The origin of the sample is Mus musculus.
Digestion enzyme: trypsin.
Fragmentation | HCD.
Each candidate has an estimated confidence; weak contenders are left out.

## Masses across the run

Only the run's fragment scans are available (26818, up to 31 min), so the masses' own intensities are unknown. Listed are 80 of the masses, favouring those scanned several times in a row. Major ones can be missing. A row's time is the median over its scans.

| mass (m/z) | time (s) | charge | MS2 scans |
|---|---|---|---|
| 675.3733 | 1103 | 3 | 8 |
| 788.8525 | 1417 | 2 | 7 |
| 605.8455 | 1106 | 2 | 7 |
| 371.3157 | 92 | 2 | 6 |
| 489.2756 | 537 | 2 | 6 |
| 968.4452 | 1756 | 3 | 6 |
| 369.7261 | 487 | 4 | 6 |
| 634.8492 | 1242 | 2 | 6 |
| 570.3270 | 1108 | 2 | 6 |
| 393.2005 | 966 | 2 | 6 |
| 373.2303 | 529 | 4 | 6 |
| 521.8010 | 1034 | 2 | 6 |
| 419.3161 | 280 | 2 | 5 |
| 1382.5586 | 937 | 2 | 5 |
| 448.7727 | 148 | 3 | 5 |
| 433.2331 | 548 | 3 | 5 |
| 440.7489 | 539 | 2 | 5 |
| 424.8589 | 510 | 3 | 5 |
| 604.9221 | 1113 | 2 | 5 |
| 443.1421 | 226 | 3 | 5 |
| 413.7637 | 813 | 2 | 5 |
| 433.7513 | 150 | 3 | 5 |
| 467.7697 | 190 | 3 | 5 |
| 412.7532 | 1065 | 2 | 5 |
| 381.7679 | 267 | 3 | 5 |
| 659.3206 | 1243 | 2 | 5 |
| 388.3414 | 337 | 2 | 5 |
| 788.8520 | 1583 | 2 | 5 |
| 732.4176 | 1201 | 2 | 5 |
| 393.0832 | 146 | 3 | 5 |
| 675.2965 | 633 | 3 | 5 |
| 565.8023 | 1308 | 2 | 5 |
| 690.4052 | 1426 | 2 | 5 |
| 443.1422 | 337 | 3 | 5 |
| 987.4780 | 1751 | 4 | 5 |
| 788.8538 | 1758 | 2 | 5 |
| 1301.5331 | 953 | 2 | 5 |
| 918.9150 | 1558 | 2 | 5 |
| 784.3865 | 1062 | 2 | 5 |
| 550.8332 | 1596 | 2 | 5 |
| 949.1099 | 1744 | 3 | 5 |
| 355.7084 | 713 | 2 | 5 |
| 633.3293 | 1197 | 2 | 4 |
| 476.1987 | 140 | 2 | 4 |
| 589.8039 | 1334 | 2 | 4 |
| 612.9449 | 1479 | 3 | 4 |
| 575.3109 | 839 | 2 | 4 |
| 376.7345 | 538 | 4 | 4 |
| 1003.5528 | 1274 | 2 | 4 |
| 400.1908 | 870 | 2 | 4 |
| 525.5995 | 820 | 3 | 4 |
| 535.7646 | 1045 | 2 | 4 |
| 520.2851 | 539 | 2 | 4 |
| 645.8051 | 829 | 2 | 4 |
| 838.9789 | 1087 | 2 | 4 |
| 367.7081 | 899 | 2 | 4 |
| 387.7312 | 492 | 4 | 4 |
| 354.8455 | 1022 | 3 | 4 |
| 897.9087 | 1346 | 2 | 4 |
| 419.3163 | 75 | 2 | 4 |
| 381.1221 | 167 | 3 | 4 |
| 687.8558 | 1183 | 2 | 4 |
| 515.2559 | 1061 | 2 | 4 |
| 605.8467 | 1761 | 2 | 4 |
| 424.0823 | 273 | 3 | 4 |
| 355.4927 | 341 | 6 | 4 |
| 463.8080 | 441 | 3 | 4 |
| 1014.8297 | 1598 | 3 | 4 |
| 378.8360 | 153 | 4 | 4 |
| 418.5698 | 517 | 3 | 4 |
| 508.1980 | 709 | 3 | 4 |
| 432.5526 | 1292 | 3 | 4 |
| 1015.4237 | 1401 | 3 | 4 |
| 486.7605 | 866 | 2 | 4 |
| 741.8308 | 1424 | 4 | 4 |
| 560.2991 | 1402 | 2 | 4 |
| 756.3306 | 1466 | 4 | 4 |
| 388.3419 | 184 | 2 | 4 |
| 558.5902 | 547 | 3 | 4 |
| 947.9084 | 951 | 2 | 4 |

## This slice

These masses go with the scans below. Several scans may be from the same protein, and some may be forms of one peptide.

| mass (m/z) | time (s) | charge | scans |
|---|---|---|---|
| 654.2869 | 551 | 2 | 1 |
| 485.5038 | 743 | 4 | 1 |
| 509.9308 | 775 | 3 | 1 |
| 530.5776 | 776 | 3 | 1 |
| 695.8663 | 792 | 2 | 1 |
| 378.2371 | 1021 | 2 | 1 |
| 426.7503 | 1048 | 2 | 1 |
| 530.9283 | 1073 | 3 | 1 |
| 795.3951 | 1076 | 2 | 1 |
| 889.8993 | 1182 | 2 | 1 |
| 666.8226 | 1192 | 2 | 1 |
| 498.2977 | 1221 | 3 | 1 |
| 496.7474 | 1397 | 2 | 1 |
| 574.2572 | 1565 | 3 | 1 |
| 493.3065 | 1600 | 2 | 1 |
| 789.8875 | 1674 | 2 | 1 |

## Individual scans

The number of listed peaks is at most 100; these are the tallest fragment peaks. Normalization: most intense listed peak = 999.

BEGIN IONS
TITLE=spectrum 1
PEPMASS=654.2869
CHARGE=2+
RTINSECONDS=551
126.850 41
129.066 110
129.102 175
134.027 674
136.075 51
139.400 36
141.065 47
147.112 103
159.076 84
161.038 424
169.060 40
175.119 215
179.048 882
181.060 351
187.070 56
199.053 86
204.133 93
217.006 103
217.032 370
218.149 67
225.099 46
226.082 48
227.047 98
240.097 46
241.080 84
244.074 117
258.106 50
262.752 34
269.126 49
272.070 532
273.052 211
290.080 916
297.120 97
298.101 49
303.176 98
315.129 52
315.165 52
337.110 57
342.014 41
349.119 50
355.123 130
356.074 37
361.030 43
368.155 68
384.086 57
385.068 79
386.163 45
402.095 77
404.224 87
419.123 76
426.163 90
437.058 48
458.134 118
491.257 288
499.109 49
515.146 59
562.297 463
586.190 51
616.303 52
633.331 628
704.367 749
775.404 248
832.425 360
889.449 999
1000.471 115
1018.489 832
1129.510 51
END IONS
Best match: C[+58.0055]QEGGAAAASTQR, probable, 90%
Protein: LINE-1 type transposase domain-containing protein 1 (L1td1, Q587J6)
Assignments:
internal GA	129.066
a1+	134.027
internal AS-H2O	141.065
internal AS	159.076
internal EG-H2O	169.060
y1+	175.119
internal EG	187.070
internal QE-H2O	240.097
internal QE	258.106
b2-H2O+	272.070
b2-NH3+	273.052
b2+	290.080
internal QEG-H2O	297.120
y2+	303.176
internal QEG	315.129
b3-NH3+	402.095
y3+	404.224
b3+	419.123
b4-H2O+	458.134
y4+	491.257
y5+	562.297
b6-H2O+	586.190
y6-NH3+	616.303
y6+	633.331
y7+	704.367
y8+	775.404
y9+	832.425
y10+	889.449
y11-H2O+	1000.471
y11+	1018.489

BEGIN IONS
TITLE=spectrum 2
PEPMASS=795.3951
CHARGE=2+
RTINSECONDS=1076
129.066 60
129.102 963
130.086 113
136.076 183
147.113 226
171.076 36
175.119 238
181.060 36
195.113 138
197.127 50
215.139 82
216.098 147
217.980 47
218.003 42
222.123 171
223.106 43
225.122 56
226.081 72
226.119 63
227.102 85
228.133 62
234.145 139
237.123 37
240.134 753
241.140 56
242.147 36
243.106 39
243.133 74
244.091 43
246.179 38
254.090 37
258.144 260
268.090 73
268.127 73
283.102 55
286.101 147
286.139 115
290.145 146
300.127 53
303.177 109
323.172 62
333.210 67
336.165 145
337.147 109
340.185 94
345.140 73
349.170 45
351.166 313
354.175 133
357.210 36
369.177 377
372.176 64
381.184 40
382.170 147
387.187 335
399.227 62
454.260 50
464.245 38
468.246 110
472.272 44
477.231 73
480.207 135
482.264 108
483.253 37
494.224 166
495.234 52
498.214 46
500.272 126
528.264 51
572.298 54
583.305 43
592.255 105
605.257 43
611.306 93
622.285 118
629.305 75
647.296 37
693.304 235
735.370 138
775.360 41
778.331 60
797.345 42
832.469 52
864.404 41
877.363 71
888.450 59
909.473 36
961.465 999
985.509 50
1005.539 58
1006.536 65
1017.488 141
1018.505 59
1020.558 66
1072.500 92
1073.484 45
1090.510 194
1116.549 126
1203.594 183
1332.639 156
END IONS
Best match: EKELEPELQC[+58.0055]SVK, probable, 90%
Protein: LINE-1 type transposase domain-containing protein 1 (L1td1, Q587J6)
Assignments:
y1-H2O+	129.102
y1-NH3+	130.086
y1+	147.113
internal EL-CO	215.139
internal EL-H2O	225.122
internal EP	227.102
b2-H2O+	240.134
internal EL	243.133
y2+	246.179
b2+	258.144
y3+	333.210
internal LEP	340.185
b3-H2O+	369.177
internal ELE	372.176
b3+	387.187
internal PELQ	468.246
a4+	472.272
b4-H2O+	482.264
b4-NH3+	483.253
y4+	494.224
b4+	500.272
y5-NH3+	605.257
b5-H2O+	611.306
y5+	622.285
b5+	629.305
y6+	735.370
y7+	864.404
y8+	961.465
y9-H2O+	1072.500
y9-NH3+	1073.484
y9+	1090.510
y10+	1203.594
y11+	1332.639

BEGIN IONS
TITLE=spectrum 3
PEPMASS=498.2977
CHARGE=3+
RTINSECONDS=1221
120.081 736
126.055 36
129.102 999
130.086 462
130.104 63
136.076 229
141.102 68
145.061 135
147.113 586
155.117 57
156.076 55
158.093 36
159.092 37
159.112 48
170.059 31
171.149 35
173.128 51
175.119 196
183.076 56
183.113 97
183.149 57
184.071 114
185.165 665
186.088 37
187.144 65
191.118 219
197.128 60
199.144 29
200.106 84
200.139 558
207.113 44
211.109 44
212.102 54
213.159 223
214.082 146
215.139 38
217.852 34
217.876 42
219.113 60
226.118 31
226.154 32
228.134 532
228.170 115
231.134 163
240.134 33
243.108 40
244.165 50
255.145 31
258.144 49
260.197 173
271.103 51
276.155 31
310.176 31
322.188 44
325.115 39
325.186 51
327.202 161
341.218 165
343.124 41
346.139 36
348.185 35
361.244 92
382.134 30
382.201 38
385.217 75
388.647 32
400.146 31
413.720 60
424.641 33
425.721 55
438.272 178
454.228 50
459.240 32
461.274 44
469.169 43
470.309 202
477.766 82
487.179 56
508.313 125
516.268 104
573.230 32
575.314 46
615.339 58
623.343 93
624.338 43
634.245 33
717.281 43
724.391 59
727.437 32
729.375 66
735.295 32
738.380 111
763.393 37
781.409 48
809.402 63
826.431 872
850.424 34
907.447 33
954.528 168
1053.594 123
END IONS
Best match: VLNIVKPNVGHFR, secure, 99%
Protein: Phosphatidate cytidylyltransferase, mitochondrial (Tamm41, Q3TUH1)
Assignments:
immonium F	120.081
y1-NH3+	158.093
y1+	175.119
a2+	185.165
b2+	213.159
b3-NH3+	310.176
y2+	322.188
b3+	327.202
internal LNI	341.218
y7++	413.720
y3+	459.240
y8++	477.766
y4+	516.268
y5+	615.339
y6+	729.375
y7-NH3+	809.402
y7+	826.431
y8+	954.528
y9+	1053.594

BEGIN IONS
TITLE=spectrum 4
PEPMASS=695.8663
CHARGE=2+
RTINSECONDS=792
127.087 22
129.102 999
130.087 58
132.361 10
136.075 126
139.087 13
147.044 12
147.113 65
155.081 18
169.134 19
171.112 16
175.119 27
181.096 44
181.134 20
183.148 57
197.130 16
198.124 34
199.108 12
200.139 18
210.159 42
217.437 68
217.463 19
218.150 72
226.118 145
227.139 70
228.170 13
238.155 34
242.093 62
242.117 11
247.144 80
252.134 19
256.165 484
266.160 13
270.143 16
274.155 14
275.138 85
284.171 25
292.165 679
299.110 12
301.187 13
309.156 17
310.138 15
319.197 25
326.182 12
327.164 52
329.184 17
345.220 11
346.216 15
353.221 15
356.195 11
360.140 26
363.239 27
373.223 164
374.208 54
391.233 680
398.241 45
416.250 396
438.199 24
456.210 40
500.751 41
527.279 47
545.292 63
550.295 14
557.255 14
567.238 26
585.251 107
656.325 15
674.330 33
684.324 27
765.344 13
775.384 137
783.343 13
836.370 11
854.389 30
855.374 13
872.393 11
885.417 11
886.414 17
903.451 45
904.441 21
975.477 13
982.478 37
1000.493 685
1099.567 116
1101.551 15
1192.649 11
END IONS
Best match: YKVPQTEEPTAK, secure, 99%
Protein: LINE-1 type transposase domain-containing protein 1 (L1td1, Q587J6)
Assignments:
y1-H2O+	129.102
y1-NH3+	130.087
immonium Y	136.075
y1+	147.113
internal VP-CO	169.134
internal PT-CO	171.112
internal PT-H2O	181.096
internal VP	197.130
internal PQ-CO	198.124
internal PT	199.108
y2-H2O+	200.139
y2+	218.150
internal PQ	226.118
internal KV	228.170
internal PTA-H2O	252.134
internal PTA	270.143
b2-H2O+	274.155
b2-NH3+	275.138
b2+	292.165
y3-H2O+	301.187
internal PQT-H2O	309.156
y3+	319.197
internal PQT	327.164
internal TEE	360.140
a3+	363.239
b3-H2O+	373.223
b3-NH3+	374.208
b3+	391.233
y4-H2O+	398.241
y4+	416.250
internal PQTE	456.210
y9++	500.751
y5-H2O+	527.279
y5+	545.292
internal PQTEE	585.251
y6-H2O+	656.325
y6+	674.330
y7+	775.384
y8-NH3+	886.414
b8+	975.477
y9-H2O+	982.478
y9+	1000.493
y10+	1099.567

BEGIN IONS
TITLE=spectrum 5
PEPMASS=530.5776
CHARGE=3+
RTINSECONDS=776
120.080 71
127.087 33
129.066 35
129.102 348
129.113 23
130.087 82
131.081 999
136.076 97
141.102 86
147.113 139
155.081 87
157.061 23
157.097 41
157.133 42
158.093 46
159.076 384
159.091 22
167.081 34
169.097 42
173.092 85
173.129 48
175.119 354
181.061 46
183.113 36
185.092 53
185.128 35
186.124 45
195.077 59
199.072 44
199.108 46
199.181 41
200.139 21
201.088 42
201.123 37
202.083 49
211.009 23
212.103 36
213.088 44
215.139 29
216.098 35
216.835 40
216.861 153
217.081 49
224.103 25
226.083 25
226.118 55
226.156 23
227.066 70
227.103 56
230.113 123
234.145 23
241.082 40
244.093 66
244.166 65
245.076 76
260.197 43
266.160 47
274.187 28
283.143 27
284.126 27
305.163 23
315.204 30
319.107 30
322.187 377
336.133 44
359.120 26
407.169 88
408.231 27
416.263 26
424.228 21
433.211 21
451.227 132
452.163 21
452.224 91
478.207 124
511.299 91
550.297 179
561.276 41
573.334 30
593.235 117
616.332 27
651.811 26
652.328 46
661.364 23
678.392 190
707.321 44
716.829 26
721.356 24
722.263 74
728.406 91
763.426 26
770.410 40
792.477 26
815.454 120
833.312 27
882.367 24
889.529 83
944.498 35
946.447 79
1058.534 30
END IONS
Best match: SAEDENEHKVEFR, secure, 99%
Protein: BTB/POZ domain-containing protein KCTD3 (Kctd3, Q8BFX3)
Assignments:
immonium F	120.080
immonium R	129.113
a2+	131.081
y1-NH3+	158.093
b2+	159.076
internal AE-CO	173.092
y1+	175.119
internal AE	201.088
internal EN-CO	216.098
internal ED-CO	217.081
internal EN-H2O	226.083
y3++	226.118
internal ED-H2O	227.066
internal EN	244.093
internal ED	245.076
internal HK	266.160
y2-NH3+	305.163
y2+	322.187
internal DEN	359.120
y6++	408.231
y3+	451.227
y4+	550.297
y10++	651.811
y5-NH3+	661.364
y5+	678.392
y11-H2O++	707.321
y6+	815.454
y7+	944.498
y8+	1058.534

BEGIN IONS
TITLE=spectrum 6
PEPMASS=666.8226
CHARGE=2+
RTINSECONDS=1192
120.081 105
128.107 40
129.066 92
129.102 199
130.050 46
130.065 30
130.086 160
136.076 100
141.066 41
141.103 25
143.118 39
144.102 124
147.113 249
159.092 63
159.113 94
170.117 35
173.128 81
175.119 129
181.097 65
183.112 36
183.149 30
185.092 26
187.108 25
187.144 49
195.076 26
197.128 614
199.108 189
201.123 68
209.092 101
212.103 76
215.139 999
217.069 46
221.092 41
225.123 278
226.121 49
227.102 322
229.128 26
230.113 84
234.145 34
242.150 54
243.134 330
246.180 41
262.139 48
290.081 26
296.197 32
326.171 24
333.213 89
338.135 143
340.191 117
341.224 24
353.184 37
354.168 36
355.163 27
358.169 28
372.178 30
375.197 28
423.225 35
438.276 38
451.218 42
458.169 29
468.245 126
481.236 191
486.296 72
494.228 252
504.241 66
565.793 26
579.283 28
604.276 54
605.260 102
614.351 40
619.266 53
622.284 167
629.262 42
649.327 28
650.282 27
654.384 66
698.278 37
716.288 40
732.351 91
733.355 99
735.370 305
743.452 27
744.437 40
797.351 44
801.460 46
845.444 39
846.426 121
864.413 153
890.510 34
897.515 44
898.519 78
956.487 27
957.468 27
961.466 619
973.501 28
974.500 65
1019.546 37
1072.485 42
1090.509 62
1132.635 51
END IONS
Relative to scan 2, this peptide measures about 257.14 Da lighter. Recurring here: scan 2's y2+, y3+, y4+, y5+, y6+, y7+, y8+ and y9+. Moved by the same mass: that scan's b4+ to 243.134 (b2+ here).
Best match: ELEPELQC[+58.0055]SVK, probable, 90%
Protein: LINE-1 type transposase domain-containing protein 1 (L1td1, Q587J6)
Assignments:
y1-H2O+	129.102
y1-NH3+	130.086
y1+	147.113
internal SV-CO	159.113
internal SV	187.108
internal EP-CO	199.108
internal EP-H2O	209.092
a2+	215.139
b2-H2O+	225.123
internal EP	227.102
internal LQ	242.150
b2+	243.134
y2+	246.180
internal QC[+58.0055]	290.081
y3+	333.213
b3-H2O+	354.168
b3+	372.178
b4-H2O+	451.218
internal PELQ	468.245
y8++	481.236
y4+	494.228
y5-H2O+	604.276
y5-NH3+	605.260
y5+	622.284
internal PELQC[+58.0055]	629.262
internal PELQC[+58.0055]S	716.288
y6+	735.370
y7+	864.413
y8+	961.466
y9+	1090.509

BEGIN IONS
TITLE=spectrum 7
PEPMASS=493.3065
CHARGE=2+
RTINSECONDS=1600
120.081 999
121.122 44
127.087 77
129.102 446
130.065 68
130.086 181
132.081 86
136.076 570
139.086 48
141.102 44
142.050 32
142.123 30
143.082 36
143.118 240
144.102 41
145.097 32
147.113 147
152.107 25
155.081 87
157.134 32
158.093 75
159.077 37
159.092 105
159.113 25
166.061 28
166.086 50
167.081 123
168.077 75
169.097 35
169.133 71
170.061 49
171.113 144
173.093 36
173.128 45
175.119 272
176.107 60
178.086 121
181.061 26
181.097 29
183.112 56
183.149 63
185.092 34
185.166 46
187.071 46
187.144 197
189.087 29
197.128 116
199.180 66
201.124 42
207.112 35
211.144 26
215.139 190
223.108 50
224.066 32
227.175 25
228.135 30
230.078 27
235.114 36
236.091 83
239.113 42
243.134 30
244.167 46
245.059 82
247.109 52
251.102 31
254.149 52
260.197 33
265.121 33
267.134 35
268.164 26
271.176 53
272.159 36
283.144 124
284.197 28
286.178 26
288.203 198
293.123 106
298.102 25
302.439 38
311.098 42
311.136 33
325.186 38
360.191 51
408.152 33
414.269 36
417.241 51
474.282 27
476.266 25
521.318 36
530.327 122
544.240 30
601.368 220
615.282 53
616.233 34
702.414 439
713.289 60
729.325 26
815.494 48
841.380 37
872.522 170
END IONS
Best match: LGITALELR, secure, 99%
Protein: DNA ligase 4 (Lig4, Q8BTF7)
Assignments:
a2+	143.118
y1-NH3+	158.093
b2+	171.113
y1+	175.119
internal GIT-H2O	254.149
internal ITA-H2O	268.164
y2-NH3+	271.176
internal GIT	272.159
b3+	284.197
internal ITA	286.178
y2+	288.203
y3+	417.241
y4+	530.327
y5+	601.368
y6+	702.414
y7+	815.494
y8+	872.522

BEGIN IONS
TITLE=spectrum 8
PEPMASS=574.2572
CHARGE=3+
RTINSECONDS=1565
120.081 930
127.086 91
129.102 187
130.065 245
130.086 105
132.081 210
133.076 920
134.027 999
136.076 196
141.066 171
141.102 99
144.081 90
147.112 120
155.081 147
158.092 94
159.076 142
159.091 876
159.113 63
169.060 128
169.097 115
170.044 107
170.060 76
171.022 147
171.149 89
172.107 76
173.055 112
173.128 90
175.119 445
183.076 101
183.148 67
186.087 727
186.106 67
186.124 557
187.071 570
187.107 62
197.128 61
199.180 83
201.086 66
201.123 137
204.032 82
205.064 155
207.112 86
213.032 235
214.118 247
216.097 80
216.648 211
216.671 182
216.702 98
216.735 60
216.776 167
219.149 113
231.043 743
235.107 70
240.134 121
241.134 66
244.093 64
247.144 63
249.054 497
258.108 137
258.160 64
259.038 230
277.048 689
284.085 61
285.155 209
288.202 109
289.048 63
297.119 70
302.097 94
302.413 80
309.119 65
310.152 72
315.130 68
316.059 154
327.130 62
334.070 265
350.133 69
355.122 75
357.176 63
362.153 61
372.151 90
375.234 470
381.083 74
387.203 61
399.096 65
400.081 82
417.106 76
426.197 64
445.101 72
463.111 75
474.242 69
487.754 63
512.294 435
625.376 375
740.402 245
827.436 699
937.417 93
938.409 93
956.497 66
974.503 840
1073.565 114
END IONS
Best match: C[+58.0055]DGEANVFSDLHSLR, probable, 90%
Protein: LINE-1 type transposase domain-containing protein 1 (L1td1, Q587J6)
Assignments:
immonium F	120.081
a1+	134.027
y1-NH3+	158.092
y1+	175.119
a2+	249.054
internal GEA	258.108
b2-H2O+	259.038
b2+	277.048
internal DGE-H2O	284.085
internal ANV	285.155
y2+	288.202
internal EAN-H2O	297.119
internal DGE	302.097
internal EAN	315.130
b3-H2O+	316.059
b3+	334.070
internal FSD	350.133
internal GEAN	372.151
y3+	375.234
b4-H2O+	445.101
b4+	463.111
y8++	487.754
y4+	512.294
y5+	625.376
y6+	740.402
y7+	827.436
y8-H2O+	956.497
y8+	974.503
y9+	1073.565

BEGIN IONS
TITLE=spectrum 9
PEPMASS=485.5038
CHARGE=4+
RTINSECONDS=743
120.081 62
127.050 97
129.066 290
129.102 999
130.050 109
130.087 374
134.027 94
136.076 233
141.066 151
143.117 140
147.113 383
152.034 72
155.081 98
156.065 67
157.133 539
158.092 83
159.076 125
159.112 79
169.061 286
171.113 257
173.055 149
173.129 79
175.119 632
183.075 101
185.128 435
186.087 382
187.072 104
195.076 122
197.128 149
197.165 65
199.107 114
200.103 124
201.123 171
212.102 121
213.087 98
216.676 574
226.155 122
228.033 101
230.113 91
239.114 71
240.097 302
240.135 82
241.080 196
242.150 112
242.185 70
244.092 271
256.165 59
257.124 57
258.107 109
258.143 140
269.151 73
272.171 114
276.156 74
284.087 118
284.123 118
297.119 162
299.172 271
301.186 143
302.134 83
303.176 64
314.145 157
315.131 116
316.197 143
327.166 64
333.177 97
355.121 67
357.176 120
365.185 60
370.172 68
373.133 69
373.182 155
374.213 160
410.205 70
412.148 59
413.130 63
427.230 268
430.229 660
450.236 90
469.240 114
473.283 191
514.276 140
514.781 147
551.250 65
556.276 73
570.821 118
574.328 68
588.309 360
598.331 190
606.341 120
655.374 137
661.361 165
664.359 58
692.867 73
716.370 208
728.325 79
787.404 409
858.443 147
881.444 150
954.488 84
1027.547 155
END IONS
Best match: IGQQEGDAISERPKPGEK, secure, 99%
Protein: LINE-1 type transposase domain-containing protein 1 (L1td1, Q587J6)
Assignments:
y1-H2O+	129.102
y1-NH3+	130.087
a2+	143.117
y1+	147.113
b2+	171.113
internal GDA	244.092
y2-H2O+	258.143
y2+	276.156
internal PGE	284.123
internal QEG-H2O	297.119
b3+	299.172
internal GQQ	314.145
internal QEG	315.131
y3+	333.177
internal GDAI	357.176
internal EGDA	373.133
internal SER	373.182
b4-NH3+	410.205
b4+	427.230
y4+	430.229
y9++	514.276
y9++ isotope	514.781
b5+	556.276
y10++	570.821
y11++	606.341
y6+	655.374
b7+	728.325
y9+	1027.547

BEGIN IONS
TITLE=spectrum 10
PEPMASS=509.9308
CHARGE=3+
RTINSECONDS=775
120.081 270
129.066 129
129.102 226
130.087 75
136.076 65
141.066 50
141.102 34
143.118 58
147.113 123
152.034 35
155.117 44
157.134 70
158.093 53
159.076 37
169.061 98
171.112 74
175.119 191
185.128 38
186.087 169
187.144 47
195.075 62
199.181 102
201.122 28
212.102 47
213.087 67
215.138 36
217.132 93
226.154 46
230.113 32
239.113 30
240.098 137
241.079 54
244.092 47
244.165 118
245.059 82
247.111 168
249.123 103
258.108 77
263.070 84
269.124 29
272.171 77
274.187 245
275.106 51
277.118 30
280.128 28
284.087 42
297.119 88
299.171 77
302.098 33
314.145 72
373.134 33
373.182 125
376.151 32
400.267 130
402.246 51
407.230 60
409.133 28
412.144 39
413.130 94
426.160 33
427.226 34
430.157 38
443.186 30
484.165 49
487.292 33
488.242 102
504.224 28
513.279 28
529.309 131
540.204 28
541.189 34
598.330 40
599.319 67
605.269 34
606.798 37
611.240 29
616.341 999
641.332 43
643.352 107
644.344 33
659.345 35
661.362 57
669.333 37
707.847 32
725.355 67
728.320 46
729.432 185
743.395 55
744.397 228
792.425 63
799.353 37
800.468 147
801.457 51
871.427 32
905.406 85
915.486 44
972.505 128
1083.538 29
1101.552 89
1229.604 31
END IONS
Compared with scan 9, the neutral mass is about 411.22 Da lighter. Recurring here: that scan's b2+, b3+, b4+, b7+ and y1+. Shifted by that mass: that scan's y6+ to 244.165 (y2+ here), y9+ to 616.341 (y5+ here).
Best match: IGQQEGDAISERPK, secure, 99%
Protein: LINE-1 type transposase domain-containing protein 1 (L1td1, Q587J6)
Assignments:
y1-H2O+	129.102
y1-NH3+	130.087
a2+	143.118
y1+	147.113
b2+	171.112
y2-H2O+	226.154
internal GDA	244.092
y2+	244.165
internal EGD-H2O	284.087
b3+	299.171
internal EGD	302.098
internal GQQ	314.145
internal EGDA	373.134
internal SER	373.182
y3+	400.267
b4+	427.226
internal QEGD	430.157
internal GQQE	443.186
y4+	529.309
y5-H2O+	598.330
y5-NH3+	599.319
y11-NH3++	606.798
y5+	616.341
y13++	707.847
b7+	728.320
b8+	799.353
y7+	800.468
y8+	915.486
y9+	972.505
y10-H2O+	1083.538
y10+	1101.552
y11+	1229.604

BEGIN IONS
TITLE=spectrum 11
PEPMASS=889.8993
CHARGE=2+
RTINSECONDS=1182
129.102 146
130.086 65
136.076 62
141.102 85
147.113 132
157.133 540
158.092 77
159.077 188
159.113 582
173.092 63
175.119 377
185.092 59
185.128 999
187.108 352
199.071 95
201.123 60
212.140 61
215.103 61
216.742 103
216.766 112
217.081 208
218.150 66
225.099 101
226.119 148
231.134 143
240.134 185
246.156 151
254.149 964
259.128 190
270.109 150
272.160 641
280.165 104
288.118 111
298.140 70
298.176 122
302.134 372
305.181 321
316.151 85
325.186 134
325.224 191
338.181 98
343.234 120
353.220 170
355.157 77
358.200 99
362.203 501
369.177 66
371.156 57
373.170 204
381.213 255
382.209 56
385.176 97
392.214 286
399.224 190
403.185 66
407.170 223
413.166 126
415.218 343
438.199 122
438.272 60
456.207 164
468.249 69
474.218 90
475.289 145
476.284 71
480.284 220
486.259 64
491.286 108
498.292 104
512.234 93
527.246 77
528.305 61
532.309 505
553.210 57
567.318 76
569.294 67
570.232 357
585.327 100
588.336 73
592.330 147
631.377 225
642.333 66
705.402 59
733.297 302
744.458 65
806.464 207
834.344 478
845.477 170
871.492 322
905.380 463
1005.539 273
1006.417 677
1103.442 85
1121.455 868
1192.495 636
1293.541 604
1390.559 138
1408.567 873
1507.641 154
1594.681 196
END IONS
Best match: IASVDTADTATYYC[+58.0055]AR, probable, 90%
Protein: Fab4201 heavy chain (A0A0M3KL48)
Assignments:
immonium Y	136.076
a2+	157.133
y1-NH3+	158.092
internal AS	159.077
internal SV-CO	159.113
internal TA	173.092
y1+	175.119
b2+	185.128
internal SV	187.108
internal DT-H2O	199.071
internal VD	215.103
internal DT	217.081
y2+	246.156
b3-H2O+	254.149
internal DTA-H2O	270.109
b3+	272.160
internal DTA	288.118
internal VDT-H2O	298.140
internal SVD	302.134
internal VDT	316.151
b4-H2O+	353.220
internal ASVD	373.170
internal SVDT	403.185
y3+	407.170
b5-H2O+	468.249
b5+	486.259
y4-NH3+	553.210
b6-H2O+	569.294
y4+	570.232
y5+	733.297
y6+	834.344
y7+	905.380
y9-H2O+	1103.442
y9+	1121.455
y10+	1192.495
y11+	1293.541
y12-H2O+	1390.559
y12+	1408.567
y13+	1507.641
y14+	1594.681

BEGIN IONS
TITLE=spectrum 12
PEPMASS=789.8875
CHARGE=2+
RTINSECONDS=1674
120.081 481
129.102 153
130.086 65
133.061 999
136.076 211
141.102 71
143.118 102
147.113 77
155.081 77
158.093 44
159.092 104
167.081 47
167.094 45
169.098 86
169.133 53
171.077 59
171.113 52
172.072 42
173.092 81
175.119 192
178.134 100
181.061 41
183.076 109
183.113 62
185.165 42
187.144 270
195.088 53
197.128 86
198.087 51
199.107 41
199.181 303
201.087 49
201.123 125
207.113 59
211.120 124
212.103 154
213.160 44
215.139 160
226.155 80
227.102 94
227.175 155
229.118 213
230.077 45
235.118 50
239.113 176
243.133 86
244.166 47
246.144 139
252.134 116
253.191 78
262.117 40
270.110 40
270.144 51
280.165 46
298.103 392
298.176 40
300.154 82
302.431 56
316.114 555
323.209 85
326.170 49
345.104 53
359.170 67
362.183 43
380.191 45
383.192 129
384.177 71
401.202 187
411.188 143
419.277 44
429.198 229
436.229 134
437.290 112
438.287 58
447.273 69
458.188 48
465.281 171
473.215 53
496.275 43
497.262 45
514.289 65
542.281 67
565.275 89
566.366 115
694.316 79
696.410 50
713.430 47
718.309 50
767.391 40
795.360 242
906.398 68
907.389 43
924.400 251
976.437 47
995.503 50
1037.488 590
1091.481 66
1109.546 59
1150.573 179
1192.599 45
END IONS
Best match: EADLILET[Formyl]EENFK, favoured, 75%
Protein: LINE-1 type transposase domain-containing protein 1 (L1td1, Q587J6), if the peptide is right
Assignments:
immonium F	120.081
y1-H2O+	129.102
y1-NH3+	130.086
y1+	147.113
a2+	173.092
b2-H2O+	183.076
b2+	201.087
b3-H2O+	298.103
internal ADL	300.154
b3+	316.114
a4+	401.202
b4-H2O+	411.188
b4+	429.198
a5+	514.289
b5+	542.281
y6+	795.360
y7-H2O+	906.398
y7+	924.400
y8+	1037.488
y9+	1150.573

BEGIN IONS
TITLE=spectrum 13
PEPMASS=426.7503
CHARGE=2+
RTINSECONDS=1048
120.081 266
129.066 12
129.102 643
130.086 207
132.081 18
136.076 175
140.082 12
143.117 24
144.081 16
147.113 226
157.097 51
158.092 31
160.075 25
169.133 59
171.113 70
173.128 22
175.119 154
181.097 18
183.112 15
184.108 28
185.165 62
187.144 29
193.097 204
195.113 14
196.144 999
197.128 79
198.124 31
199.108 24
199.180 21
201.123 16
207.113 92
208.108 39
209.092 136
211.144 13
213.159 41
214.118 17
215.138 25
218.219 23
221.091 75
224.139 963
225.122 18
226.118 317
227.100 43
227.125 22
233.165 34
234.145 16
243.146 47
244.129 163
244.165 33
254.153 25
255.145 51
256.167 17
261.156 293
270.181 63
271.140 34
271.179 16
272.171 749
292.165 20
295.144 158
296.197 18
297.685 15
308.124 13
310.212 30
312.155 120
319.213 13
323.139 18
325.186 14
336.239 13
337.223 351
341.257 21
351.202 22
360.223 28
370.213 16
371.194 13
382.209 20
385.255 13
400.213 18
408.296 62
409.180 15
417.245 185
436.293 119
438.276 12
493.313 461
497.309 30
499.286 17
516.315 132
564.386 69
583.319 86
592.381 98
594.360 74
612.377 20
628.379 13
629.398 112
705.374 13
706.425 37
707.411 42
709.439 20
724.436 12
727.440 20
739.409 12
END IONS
Best match: LGVPVDPR, uncertain, 50%
Protein: BTB/POZ domain-containing protein KCTD3 (Kctd3, Q8BFX3), if the peptide is right
Assignments:
a2+	143.117
y1-NH3+	158.092
b2+	171.113
y1+	175.119
y2-NH3+	255.145
b3+	270.181
y2+	272.171
y5++	292.165
y5+	583.319
y7+	739.409

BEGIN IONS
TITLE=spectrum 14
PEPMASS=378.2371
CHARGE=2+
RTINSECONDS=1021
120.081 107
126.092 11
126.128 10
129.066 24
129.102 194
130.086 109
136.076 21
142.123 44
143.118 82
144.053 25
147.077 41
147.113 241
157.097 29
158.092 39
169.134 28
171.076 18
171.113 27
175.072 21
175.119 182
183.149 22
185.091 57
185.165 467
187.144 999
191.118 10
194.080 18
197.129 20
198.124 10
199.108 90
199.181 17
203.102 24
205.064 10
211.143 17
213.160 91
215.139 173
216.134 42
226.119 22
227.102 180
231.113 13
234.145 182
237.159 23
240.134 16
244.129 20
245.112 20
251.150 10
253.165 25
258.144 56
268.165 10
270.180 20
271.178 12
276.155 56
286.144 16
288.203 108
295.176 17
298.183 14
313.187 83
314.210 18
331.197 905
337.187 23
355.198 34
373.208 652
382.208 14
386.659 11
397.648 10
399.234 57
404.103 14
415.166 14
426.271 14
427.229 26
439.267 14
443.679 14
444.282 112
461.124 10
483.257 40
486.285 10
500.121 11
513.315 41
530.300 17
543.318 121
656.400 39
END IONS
Best match: VIGIPEK, secure, 99%
Protein: LINE-1 type transposase domain-containing protein 1 (L1td1, Q587J6)
Assignments:
y1-H2O+	129.102
y1-NH3+	130.086
y1+	147.113
a2+	185.165
b2+	213.160
y2-H2O+	258.144
internal GIP	268.165
b3+	270.180
y2+	276.155
y3-H2O+	355.198
y3+	373.208
y4+	486.285
y5+	543.318
y6+	656.400

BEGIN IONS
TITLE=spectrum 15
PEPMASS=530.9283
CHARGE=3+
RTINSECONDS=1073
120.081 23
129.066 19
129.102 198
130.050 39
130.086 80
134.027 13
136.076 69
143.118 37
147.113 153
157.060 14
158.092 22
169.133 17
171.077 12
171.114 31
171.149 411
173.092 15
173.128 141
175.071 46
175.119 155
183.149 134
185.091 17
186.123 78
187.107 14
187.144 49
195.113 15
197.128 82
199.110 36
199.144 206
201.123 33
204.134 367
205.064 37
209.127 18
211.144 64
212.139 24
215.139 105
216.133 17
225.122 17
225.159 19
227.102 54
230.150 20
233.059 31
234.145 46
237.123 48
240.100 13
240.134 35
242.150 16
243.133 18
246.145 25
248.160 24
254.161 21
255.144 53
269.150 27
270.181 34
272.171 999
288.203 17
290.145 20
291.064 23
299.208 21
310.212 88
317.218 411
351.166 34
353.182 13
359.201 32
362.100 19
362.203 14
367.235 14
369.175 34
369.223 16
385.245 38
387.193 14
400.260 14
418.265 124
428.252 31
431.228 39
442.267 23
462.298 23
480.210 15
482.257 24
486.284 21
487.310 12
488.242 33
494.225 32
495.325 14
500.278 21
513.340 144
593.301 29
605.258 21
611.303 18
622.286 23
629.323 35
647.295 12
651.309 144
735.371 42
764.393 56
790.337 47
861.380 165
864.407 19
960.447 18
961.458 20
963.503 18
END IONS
Best match: EKELEPELQC[+58.0055]SVK with an M+1 precursor, probable, 90%
Protein: LINE-1 type transposase domain-containing protein 1 (L1td1, Q587J6)
Assignments:
y1-H2O+	129.102
y1-NH3+	130.086
y1+	147.113
b3-H2O++	185.091
a2+	230.150
b2-H2O+	240.134
b3-H2O+	369.175
b3+	387.193
b4-H2O+	482.257
y4+	494.225
b4+	500.278
y10-H2O++	593.301
y5-NH3+	605.258
b5-H2O+	611.303
y5+	622.286
b5+	629.323
y6+	735.371
y7+	864.407
y8+	961.458

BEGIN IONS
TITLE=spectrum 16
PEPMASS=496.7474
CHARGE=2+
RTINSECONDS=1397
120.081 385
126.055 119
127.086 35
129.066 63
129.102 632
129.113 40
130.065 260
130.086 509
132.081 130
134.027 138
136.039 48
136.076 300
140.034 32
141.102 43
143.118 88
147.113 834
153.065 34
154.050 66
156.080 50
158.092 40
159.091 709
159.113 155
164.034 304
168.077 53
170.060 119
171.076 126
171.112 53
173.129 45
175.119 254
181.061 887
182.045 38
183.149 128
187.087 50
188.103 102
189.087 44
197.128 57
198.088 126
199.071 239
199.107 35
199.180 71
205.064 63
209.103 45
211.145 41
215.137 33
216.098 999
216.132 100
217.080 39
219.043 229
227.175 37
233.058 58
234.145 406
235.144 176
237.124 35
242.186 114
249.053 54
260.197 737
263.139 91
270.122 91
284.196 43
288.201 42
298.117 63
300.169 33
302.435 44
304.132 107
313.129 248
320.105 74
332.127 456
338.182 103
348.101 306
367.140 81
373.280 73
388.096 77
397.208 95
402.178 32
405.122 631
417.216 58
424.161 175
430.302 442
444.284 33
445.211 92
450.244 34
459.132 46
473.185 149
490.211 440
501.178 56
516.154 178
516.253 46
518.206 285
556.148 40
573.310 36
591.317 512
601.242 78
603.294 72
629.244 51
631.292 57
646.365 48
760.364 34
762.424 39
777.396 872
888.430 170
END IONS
Best match: SQWC[+58.0055]GIIK, probable, 90%
Protein: LINE-1 type transposase domain-containing protein 1 (L1td1, Q587J6)
Assignments:
y1-H2O+	129.102
y1-NH3+	130.086
y1+	147.113
immonium W	159.091
a2+	188.103
b2-H2O+	198.088
b2-NH3+	199.071
b2+	216.098
y2-H2O+	242.186
y2+	260.197
internal GII	284.196
internal C[+58.0055]GI	332.127
y3+	373.280
b3+	402.178
internal WC[+58.0055]G	405.122
y4+	430.302
internal C[+58.0055]GII	445.211
internal WC[+58.0055]GI	518.206
y5+	591.317
y6-NH3+	760.364
y6+	777.396
y7-NH3+	888.430

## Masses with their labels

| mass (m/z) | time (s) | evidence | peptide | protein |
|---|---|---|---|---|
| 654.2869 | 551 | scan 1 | C[+58.0055]QEGGAAAASTQR | L1td1 |
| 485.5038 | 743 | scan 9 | IGQQEGDAISERPKPGEK | L1td1 |
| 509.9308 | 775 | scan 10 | IGQQEGDAISERPK | L1td1 |
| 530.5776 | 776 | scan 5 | SAEDENEHKVEFR | Kctd3 |
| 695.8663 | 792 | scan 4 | YKVPQTEEPTAK | L1td1 |
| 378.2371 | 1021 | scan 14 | VIGIPEK | L1td1 |
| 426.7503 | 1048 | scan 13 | LGVPVDPR (uncertain) | Kctd3, if the peptide is right |
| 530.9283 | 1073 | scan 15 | EKELEPELQC[+58.0055]SVK with an M+1 precursor | L1td1 |
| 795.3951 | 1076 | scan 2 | EKELEPELQC[+58.0055]SVK | L1td1 |
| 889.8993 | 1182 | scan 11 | IASVDTADTATYYC[+58.0055]AR | Fab4201 heavy chain (A0A0M3KL48) |
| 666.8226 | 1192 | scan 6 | ELEPELQC[+58.0055]SVK | L1td1 |
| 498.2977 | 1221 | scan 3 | VLNIVKPNVGHFR | Tamm41 |
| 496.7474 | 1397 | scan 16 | SQWC[+58.0055]GIIK | L1td1 |
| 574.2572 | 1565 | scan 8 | C[+58.0055]DGEANVFSDLHSLR | L1td1 |
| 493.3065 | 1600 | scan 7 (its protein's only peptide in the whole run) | LGITALELR | Lig4 (rests on one peptide) |
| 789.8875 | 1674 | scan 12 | EADLILET[Formyl]EENFK (uncertain) | L1td1, if the peptide is right |

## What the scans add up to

- Scans 1, 2, 4, 6, 8, 9, 10, 14, 15 and 16: 9 peptides of LINE-1 type transposase domain-containing protein 1 (L1td1, Q587J6). These scans cover residues 87-104, 229-241, 246-260, 450-462, 512-523, 623-629 and 723-730 of its 782 residues. Scan 12 may belong here too.